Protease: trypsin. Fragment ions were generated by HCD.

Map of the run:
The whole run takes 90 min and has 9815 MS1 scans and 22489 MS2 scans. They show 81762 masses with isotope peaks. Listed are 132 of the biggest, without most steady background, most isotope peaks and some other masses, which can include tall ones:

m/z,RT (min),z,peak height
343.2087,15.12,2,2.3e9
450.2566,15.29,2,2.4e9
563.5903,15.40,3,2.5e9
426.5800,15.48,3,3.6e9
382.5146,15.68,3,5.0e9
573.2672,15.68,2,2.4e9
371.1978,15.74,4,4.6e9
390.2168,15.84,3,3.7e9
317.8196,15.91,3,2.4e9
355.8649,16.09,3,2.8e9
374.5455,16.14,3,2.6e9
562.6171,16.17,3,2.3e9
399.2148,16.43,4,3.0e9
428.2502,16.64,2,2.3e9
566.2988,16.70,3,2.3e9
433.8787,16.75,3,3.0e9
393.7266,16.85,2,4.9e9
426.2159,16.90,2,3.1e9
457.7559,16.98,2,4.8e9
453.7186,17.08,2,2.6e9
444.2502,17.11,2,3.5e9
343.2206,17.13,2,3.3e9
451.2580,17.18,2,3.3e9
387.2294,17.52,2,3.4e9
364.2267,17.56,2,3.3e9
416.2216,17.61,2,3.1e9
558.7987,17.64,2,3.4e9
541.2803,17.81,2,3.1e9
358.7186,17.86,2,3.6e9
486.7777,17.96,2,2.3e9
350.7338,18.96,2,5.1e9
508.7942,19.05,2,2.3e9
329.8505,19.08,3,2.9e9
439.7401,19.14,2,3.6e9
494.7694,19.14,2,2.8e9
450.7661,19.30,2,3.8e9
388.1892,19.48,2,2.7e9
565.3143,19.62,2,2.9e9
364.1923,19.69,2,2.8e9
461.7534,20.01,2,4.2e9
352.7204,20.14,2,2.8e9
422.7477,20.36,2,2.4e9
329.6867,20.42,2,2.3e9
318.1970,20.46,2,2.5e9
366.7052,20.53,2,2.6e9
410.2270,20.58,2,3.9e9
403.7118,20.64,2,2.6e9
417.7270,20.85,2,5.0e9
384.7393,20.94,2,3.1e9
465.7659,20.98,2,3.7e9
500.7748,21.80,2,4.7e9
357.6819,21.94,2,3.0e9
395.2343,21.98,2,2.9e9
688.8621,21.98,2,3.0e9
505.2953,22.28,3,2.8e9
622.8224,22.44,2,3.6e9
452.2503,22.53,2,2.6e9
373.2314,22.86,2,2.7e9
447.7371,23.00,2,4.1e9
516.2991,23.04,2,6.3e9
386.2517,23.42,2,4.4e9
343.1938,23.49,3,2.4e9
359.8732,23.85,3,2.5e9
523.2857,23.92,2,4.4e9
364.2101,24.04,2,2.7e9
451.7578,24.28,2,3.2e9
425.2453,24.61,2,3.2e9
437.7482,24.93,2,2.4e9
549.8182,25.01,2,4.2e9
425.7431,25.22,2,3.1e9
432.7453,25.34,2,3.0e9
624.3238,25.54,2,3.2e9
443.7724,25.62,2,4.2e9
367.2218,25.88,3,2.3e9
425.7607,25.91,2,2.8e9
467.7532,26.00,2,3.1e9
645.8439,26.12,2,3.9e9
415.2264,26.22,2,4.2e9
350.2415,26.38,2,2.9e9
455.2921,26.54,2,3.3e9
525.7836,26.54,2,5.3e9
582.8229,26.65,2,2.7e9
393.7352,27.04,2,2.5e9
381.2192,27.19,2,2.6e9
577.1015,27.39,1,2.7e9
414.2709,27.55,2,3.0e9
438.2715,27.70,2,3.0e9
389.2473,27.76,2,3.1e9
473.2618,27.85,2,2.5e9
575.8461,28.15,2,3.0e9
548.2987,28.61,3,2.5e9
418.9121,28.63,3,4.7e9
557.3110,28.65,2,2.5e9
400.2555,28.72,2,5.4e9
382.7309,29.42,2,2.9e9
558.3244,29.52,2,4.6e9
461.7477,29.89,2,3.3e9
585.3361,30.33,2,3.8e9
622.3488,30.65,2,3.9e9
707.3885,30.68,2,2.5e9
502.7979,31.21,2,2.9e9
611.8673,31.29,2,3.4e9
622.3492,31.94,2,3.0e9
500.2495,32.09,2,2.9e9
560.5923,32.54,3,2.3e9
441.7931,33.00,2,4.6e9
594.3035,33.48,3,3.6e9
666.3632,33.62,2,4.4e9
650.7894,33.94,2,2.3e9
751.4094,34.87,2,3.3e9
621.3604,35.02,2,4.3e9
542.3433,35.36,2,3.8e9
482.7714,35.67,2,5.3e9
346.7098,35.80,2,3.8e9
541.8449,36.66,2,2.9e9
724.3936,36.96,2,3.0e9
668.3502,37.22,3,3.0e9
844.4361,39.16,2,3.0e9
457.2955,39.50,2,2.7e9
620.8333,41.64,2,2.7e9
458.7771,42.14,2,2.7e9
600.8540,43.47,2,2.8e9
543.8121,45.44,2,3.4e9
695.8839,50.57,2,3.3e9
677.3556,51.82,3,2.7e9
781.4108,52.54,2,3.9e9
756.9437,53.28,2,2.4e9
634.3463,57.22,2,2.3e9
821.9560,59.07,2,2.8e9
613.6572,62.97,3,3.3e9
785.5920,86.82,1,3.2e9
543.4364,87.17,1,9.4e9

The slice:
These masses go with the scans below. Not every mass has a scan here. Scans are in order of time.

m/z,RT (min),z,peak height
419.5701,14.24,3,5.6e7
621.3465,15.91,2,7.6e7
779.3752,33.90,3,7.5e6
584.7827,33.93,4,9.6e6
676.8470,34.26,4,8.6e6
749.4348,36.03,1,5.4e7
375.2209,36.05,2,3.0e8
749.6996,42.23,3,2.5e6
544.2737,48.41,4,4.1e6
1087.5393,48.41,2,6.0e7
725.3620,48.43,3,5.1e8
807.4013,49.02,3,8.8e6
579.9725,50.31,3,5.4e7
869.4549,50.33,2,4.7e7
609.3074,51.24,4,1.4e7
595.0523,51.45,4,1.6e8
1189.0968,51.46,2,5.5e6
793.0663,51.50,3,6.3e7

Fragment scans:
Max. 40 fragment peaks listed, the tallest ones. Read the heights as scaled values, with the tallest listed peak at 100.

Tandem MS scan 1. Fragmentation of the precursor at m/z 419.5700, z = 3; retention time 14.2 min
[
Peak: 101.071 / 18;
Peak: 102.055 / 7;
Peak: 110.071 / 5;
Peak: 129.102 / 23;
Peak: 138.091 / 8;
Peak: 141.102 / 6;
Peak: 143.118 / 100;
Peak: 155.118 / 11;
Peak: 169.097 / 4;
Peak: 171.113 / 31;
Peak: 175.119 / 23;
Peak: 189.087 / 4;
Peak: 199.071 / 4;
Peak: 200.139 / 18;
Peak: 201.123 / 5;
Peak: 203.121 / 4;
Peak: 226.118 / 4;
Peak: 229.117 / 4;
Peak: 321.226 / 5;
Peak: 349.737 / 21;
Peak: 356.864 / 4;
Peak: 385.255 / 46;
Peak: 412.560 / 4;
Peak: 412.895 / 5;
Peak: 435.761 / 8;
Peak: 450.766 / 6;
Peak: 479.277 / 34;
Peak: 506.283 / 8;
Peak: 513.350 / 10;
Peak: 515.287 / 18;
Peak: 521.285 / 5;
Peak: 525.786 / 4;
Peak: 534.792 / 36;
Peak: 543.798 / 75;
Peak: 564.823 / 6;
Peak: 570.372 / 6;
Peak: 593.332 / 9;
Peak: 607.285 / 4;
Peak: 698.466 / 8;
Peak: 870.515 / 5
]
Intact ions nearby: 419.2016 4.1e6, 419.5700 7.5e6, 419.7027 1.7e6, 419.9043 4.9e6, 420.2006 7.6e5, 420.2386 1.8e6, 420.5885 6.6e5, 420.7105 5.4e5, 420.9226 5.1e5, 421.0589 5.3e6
Match: AVESGDKK(cam)PLR, 0.35; AVESGDK(cam)KPLR, 0.35; anything else, 0.30
The peaks do not settle the modification site.
Annotated peaks under the best match:
imm(E)	102.055
a2+	143.118
b2+	171.113
y1+	175.119
VE-CO internal	201.123
VE internal	229.117
y5++	349.737
y3+	385.255
y7++	435.761
y8++	479.277
y9-H2O++	534.792
y9++	543.798
y4+	570.372
y10++	593.332
y5+	698.466
y7+	870.515

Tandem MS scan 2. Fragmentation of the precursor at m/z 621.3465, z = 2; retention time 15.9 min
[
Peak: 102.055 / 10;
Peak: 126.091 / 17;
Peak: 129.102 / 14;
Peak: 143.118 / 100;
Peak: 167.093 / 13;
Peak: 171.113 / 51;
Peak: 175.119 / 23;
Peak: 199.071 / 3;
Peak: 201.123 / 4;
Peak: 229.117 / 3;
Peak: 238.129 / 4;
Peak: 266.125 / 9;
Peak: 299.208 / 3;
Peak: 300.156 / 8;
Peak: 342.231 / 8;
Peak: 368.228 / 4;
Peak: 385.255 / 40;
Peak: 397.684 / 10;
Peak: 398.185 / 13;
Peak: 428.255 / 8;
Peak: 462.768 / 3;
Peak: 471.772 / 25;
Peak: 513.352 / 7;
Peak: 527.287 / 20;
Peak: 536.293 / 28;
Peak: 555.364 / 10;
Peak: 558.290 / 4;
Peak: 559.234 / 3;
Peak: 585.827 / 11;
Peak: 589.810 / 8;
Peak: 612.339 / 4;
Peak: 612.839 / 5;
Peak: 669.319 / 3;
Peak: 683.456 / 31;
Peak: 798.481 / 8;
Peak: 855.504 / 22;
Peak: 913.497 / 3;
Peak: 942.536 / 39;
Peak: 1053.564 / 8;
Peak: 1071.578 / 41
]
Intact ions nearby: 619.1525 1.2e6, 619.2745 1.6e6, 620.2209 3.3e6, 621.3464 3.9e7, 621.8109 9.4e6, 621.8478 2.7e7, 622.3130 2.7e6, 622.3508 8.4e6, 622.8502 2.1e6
Match: AVESGDKK(ac)PLR, 0.60; AVESGDK(ac)KPLR, 0.30
The peaks do not settle the modification site.
Annotated peaks under the best match:
imm(E)	102.055
imm(K(ac)-NH3)	126.091
a2+	143.118
b2+	171.113
y1+	175.119
VE-CO internal	201.123
VE internal	229.117
KK(ac) internal	299.208
b3+	300.156
y5++	342.231
y3-NH3+	368.228
y3+	385.255
y7++	428.255
y8-H2O++	462.768
y8++	471.772
y9-H2O++	527.287
y9++	536.293
y4+	555.364
b6+	559.234
y10++	585.827
precursor-H2O++	612.339
precursor-H2O++ isotope	612.839
b7-H2O+	669.319
y5+	683.456
y6+	798.481
y7+	855.504
y8+	942.536
y9-H2O+	1053.564
y9+	1071.578

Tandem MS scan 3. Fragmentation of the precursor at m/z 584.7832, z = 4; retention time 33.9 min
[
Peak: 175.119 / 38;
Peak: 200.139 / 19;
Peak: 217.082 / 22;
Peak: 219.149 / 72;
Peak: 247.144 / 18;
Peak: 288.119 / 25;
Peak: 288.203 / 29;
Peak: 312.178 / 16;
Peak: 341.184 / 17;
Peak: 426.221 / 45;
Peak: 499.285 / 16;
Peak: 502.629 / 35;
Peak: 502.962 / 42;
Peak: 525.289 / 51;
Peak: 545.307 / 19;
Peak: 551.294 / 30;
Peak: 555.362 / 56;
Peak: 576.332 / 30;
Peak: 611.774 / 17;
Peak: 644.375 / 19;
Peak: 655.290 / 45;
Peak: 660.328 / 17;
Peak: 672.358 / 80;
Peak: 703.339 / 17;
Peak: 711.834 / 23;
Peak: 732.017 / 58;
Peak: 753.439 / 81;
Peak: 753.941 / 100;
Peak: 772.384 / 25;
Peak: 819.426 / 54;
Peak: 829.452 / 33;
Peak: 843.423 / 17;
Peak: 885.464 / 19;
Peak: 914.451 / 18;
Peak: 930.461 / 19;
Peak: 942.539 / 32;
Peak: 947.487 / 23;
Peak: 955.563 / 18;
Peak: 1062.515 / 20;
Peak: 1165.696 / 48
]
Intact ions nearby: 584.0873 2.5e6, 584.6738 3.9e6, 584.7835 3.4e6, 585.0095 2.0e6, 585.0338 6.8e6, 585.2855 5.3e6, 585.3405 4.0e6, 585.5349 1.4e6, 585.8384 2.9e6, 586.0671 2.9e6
Match: AASEAVKDAALSC(cam)DQFFVNHR, 0.99
Annotated peaks:
y1+	175.119
SE internal	217.082
FV-CO internal	219.149
FV internal	247.144
ASE internal	288.119
y2+	312.178
y3+	426.221
y4+	525.289
y9++	611.774
y10++	655.290
y5+	672.358
y11++	711.834
y19+++	732.017
b8+	772.384
y6+	819.426
b9+	843.423
b10+	914.451
y7-NH3+	930.461
y7+	947.487
y8+	1062.515
Likely also present: QVIGQVAADLR [z=2] - y2+ 288.203, y5+ 545.307, y6+ 644.375, y8+ 829.452, y9+ 942.539

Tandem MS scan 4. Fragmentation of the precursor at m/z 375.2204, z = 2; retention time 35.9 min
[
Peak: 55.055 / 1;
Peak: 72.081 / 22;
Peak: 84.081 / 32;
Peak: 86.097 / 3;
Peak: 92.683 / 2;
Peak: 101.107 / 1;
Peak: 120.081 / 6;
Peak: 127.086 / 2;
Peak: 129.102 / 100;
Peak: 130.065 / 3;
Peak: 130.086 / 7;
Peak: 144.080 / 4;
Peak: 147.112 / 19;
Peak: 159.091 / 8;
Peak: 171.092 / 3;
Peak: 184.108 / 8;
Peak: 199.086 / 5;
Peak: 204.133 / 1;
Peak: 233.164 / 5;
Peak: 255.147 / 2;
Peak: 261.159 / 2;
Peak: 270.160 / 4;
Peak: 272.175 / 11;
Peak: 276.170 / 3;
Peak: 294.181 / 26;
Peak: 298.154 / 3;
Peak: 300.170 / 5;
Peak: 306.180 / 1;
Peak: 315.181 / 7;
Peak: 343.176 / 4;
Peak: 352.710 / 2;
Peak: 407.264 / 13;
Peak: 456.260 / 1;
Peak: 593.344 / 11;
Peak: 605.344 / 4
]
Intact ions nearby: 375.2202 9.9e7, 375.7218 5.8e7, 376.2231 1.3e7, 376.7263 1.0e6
Match: KGFAAAGK, 0.90
Annotated peaks:
imm(K-NH3)	84.081
a1+	101.107
imm(F)	120.081
y1-H2O+	129.102
y1-NH3+	130.086
y1+	147.112
y2+	204.133
b3-H2O+	315.181

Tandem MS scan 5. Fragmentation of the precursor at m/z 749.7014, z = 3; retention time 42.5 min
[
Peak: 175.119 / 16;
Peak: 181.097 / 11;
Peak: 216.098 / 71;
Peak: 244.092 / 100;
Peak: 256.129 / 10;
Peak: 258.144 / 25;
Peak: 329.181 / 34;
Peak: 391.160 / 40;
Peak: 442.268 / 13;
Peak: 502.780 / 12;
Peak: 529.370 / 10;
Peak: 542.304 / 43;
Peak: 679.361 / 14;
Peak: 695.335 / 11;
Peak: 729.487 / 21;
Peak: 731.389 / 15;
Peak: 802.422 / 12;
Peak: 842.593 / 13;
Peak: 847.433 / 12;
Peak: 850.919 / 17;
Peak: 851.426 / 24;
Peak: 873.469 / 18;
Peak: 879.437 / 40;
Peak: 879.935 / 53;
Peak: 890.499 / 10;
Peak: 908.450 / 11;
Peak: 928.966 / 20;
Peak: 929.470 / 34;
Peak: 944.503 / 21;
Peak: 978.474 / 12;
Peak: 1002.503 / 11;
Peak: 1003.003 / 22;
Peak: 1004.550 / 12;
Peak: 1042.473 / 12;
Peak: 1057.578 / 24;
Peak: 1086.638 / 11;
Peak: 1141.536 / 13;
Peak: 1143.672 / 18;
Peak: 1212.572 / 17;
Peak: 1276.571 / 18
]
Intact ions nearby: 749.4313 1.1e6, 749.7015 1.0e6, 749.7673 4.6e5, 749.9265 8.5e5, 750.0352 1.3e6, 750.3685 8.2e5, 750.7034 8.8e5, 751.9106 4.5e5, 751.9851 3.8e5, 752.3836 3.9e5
Match: (cam)-DAFVGPTLIAYSM(ox)EHPGAAAR, 0.50; D(cam)AFVGPTLIAYSM(ox)EHPGAAAR, 0.20; anything else, 0.30
The peaks do not settle the modification site.
Annotated peaks under the best match:
y1+	175.119
a2+	216.098
b2+	244.092
GPT internal	256.129
b3+	391.160
y6+	542.304
y7+	679.361
y13++	695.335
y17-CH4SO++	847.433
y16++	850.919
y16++ isotope	851.426
y17++	879.437
y17++ isotope	879.935
y18++	928.966
y18++ isotope	929.470
y10-CH4SO+	978.474
y19++	1002.503
y19++ isotope	1003.003
y10+	1042.473
y11-CH4SO+	1141.536
y12-CH4SO+	1212.572
y12+	1276.571

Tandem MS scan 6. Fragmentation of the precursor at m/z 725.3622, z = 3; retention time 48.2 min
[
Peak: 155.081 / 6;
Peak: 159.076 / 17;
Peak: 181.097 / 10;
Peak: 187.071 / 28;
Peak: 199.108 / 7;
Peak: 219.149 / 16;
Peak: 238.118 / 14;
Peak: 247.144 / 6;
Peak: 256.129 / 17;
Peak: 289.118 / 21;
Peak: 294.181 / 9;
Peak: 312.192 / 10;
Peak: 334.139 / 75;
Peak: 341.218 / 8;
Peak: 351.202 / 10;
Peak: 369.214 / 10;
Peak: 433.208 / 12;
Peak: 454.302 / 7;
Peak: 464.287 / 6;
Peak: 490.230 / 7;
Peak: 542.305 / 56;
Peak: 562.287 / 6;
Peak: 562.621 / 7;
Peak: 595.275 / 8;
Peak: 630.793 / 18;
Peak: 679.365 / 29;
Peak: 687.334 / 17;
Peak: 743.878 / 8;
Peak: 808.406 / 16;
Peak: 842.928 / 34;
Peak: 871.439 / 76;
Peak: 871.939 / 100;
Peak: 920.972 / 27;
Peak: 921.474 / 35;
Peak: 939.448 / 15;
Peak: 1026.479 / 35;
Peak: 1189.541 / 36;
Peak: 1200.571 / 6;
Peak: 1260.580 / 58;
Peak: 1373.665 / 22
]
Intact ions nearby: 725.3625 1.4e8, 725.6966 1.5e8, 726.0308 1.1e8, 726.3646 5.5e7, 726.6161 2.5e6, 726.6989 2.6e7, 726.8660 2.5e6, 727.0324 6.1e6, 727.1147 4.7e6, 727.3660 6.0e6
Match: DAFVGPTLIAYSMEHPGAAAR, 0.99
Annotated peaks:
GP internal	155.081
a2+	159.076
PT-H2O internal	181.097
b2+	187.071
PT internal	199.108
FV-CO internal	219.149
GPT-H2O internal	238.118
FV internal	247.144
GPT internal	256.129
PTL-H2O internal	294.181
PTL internal	312.192
b3+	334.139
GPTL internal	369.214
b4+	433.208
b5+	490.230
y6+	542.305
y11++	595.275
y12++	630.793
y7+	679.365
y13++	687.334
y14++	743.878
y8+	808.406
y16++	842.928
y17++	871.439
y17++ isotope	871.939
y18++	920.972
y18++ isotope	921.474
y9+	939.448
y10+	1026.479
y11+	1189.541
y12+	1260.580
y13+	1373.665

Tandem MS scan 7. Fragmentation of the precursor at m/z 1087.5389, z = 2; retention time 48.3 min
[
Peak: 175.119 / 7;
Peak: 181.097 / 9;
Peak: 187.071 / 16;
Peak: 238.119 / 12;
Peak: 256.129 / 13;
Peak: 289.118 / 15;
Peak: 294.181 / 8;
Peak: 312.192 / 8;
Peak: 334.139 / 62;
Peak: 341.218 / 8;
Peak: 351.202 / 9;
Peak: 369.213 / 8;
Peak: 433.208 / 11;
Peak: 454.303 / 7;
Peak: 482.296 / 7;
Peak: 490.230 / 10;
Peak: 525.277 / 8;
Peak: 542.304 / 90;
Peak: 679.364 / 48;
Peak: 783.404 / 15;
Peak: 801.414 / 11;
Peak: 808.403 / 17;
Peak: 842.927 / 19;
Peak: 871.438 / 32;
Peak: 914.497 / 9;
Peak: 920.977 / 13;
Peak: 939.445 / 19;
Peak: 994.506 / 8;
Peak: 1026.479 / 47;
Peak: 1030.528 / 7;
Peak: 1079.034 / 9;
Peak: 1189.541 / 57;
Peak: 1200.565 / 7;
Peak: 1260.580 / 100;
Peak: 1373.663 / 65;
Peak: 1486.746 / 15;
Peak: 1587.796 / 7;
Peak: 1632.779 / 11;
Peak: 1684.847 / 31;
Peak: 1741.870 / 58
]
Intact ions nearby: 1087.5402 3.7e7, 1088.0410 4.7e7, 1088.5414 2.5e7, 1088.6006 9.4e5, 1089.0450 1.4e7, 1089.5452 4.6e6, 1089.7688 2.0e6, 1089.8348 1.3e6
The same neutral mass as scan 6, in a different charge state and at about the same time. Shared peaks include scan 6's y9+, y10+, y11+, y12+, y13+, y16++, y17++ and y18++.
Match: DAFVGPTLIAYSMEHPGAAAR, 0.99
Annotated peaks:
y1+	175.119
b2+	187.071
GPT-H2O internal	238.119
GPT internal	256.129
PTL-H2O internal	294.181
PTL internal	312.192
b3+	334.139
GPTL internal	369.213
b4+	433.208
b5+	490.230
y6-NH3+	525.277
y6+	542.304
y7+	679.364
b8-H2O+	783.404
b8+	801.414
y8+	808.403
y16++	842.927
y17++	871.438
b9+	914.497
y18++	920.977
y9+	939.445
y19++	994.506
y10+	1026.479
precursor-NH3++	1079.034
y11+	1189.541
y12+	1260.580
y13+	1373.663
y14+	1486.746
y15+	1587.796
b15+	1632.779
y16+	1684.847
y17+	1741.870

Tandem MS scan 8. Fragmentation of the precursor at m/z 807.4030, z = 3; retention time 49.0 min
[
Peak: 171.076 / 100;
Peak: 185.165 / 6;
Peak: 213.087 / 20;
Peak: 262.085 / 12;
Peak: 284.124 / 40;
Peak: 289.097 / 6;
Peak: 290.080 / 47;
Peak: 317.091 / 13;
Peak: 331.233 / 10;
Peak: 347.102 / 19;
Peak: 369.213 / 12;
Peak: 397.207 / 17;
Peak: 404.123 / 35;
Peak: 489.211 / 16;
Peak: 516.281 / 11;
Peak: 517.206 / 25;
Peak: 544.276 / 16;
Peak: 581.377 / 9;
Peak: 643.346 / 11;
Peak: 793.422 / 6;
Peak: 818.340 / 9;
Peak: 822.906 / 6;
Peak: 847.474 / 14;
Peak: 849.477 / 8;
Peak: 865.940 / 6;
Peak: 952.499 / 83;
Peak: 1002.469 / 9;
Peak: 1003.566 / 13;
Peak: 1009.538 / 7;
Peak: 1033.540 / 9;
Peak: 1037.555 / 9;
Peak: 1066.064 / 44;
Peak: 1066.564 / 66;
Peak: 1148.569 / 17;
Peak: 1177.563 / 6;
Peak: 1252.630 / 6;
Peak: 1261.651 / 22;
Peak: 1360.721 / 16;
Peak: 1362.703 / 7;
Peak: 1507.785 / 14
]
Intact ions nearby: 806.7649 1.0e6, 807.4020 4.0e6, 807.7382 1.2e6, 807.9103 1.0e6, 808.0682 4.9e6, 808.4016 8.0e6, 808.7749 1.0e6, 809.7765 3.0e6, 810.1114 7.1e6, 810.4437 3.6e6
Match: (carb)-DMGGLPDALFVIDADHEHIAIK, 0.80; anything else, 0.20
Annotated peaks:
PD internal	213.087
a2+	262.085
PDA internal	284.124
b2+	290.080
y3+	331.233
b3+	347.102
LPDA internal	397.207
b4+	404.123
a5+	489.211
b5+	517.206
PDALF internal	544.276
y5+	581.377
PDALFV internal	643.346
y7+	847.474
y17++	952.499
y9+	1033.540
y19++	1037.555
y20++	1066.064
y20++ isotope	1066.564
y10+	1148.569
y11+	1261.651
y12+	1360.721
y13+	1507.785

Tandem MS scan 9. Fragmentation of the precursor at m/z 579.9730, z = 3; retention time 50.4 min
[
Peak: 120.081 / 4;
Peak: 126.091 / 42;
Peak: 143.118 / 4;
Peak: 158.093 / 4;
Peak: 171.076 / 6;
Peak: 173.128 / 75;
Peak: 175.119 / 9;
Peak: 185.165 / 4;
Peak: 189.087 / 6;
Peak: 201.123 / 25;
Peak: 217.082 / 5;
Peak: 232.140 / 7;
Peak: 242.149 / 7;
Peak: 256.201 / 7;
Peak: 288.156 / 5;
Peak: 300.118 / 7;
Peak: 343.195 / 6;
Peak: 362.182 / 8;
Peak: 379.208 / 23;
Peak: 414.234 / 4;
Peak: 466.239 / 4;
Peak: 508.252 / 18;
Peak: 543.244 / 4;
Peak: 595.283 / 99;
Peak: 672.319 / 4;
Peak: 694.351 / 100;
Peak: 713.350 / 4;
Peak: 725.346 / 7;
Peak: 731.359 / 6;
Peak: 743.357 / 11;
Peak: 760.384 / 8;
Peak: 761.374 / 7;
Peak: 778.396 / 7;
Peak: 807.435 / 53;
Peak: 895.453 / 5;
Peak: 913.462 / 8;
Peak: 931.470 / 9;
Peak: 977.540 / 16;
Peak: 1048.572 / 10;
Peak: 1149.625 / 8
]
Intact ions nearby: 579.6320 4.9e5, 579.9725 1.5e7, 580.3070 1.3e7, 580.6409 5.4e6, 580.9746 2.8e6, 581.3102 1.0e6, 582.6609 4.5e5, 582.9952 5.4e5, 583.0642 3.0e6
Match: SLSTEATAK(ac)IVSEFGR, 0.99
Annotated peaks:
imm(F)	120.081
imm(K(ac)-NH3)	126.091
imm(K(ac))	143.118
y1-NH3+	158.093
ST-H2O internal	171.076
a2+	173.128
y1+	175.119
ST internal	189.087
b2+	201.123
SE internal	217.082
y2+	232.140
AK(ac) internal	242.149
b3+	288.156
TAK(ac) internal	343.195
y3-NH3+	362.182
y3+	379.208
ATAK(ac) internal	414.234
b9++	466.239
y4+	508.252
y5+	595.283
b7-H2O+	672.319
y6+	694.351
b8-H2O+	743.357
y14-H2O++	760.384
b8+	761.374
y7+	807.435
b9-H2O+	913.462
b9+	931.470
y8+	977.540
y9+	1048.572
y10+	1149.625

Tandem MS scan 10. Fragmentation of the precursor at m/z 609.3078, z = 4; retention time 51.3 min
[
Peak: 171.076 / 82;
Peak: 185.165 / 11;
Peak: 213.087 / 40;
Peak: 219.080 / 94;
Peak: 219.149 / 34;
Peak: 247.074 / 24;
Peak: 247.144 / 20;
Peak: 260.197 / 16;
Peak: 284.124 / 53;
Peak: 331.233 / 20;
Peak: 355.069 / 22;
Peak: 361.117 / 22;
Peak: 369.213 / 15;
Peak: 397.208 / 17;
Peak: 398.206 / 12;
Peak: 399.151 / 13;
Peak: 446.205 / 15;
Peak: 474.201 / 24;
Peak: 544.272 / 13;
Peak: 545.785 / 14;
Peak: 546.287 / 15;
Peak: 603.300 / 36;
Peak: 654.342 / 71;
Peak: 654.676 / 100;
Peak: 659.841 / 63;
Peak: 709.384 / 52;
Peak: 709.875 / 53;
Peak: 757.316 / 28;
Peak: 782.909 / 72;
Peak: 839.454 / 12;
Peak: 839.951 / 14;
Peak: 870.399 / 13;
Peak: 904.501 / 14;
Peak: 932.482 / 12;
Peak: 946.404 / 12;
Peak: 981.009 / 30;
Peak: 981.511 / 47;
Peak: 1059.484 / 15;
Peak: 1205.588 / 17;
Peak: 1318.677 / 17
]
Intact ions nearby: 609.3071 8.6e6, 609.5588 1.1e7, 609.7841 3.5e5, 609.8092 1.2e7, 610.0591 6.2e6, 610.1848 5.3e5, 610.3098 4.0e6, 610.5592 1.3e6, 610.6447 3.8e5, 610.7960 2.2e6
Match: DMGGLPDALFVIDADHEH(cam)IAIK, 0.30; DMGGLPDALFVIDADH(cam)EHIAIK, 0.30; DMGGLPDALFVIDADHE(cam)HIAIK, 0.10; anything else, 0.30
The peaks do not settle the modification site.
Annotated peaks under the best match:
PD internal	213.087
a2+	219.080
FV-CO internal	219.149
b2+	247.074
FV internal	247.144
y2+	260.197
PDA internal	284.124
y3+	331.233
b4+	361.117
LPDA internal	397.208
a5+	446.205
b5+	474.201
PDALF internal	544.272
y9++	545.785
y9++ isotope	546.287
y10++	603.300
y17+++	654.342
y17+++ isotope	654.676
y11++	659.841
b8+	757.316
y13++	782.909
y14++	839.454
y14++ isotope	839.951
b9+	870.399
y7+	904.501
y16++	932.482
y17++	981.009
y17++ isotope	981.511
y10+	1205.588
y11+	1318.677

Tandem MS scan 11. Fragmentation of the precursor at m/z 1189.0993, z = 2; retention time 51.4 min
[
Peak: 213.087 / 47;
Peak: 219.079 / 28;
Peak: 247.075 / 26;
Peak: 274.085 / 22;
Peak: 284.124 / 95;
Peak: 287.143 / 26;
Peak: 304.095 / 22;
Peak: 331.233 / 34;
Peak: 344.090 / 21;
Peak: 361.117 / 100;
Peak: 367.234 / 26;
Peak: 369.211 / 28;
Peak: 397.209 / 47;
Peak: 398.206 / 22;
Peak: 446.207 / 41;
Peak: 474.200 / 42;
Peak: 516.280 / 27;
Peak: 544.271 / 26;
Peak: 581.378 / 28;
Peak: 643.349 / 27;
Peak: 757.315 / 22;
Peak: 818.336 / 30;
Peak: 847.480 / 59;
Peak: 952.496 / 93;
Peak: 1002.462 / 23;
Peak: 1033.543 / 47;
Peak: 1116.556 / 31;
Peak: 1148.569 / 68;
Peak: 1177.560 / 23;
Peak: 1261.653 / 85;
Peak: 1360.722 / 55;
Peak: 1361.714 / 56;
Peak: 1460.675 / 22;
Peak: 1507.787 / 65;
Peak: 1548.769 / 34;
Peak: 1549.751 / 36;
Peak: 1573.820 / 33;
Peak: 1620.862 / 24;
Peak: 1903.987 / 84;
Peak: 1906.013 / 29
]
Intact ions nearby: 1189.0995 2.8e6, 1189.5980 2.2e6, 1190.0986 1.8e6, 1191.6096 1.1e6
Match: DMGGLPDALFVIDADHEHIAIK, 0.99
Annotated peaks:
PD internal	213.087
a2+	219.079
b2+	247.075
PDA internal	284.124
b3+	304.095
y3+	331.233
b4+	361.117
LPDA internal	397.209
a5+	446.207
b5+	474.200
y5+	581.378
PDALFV internal	643.349
b8+	757.315
y7+	847.480
y17++	952.496
y9+	1033.543
y10+	1148.569
y11+	1261.653
y12+	1360.722
y12+ isotope	1361.714
y13+	1507.787
y14+	1620.862
y17+	1903.987

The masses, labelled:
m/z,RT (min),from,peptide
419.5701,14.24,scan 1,AVESGDKK(cam)PLR (only a guess)
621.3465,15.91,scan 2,AVESGDKK(ac)PLR (site uncertain)
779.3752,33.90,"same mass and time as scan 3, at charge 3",AASEAVKDAALSC(cam)DQFFVNHR
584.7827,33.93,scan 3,AASEAVKDAALSC(cam)DQFFVNHR
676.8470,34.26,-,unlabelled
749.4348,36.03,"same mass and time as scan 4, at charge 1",KGFAAAGK
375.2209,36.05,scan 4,KGFAAAGK
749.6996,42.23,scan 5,(cam)-DAFVGPTLIAYSM(ox)EHPGAAAR (only a guess)
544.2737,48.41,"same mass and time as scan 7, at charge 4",DAFVGPTLIAYSMEHPGAAAR
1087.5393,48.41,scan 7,DAFVGPTLIAYSMEHPGAAAR
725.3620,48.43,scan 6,DAFVGPTLIAYSMEHPGAAAR
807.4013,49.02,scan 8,(carb)-DMGGLPDALFVIDADHEHIAIK (uncertain)
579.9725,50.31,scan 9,SLSTEATAK(ac)IVSEFGR
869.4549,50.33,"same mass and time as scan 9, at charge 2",SLSTEATAK(ac)IVSEFGR
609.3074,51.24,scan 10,DMGGLPDALFVIDADHEH(cam)IAIK (only a guess)
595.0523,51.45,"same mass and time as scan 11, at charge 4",DMGGLPDALFVIDADHEHIAIK
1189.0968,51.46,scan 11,DMGGLPDALFVIDADHEHIAIK
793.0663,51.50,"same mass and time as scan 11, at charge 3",DMGGLPDALFVIDADHEHIAIK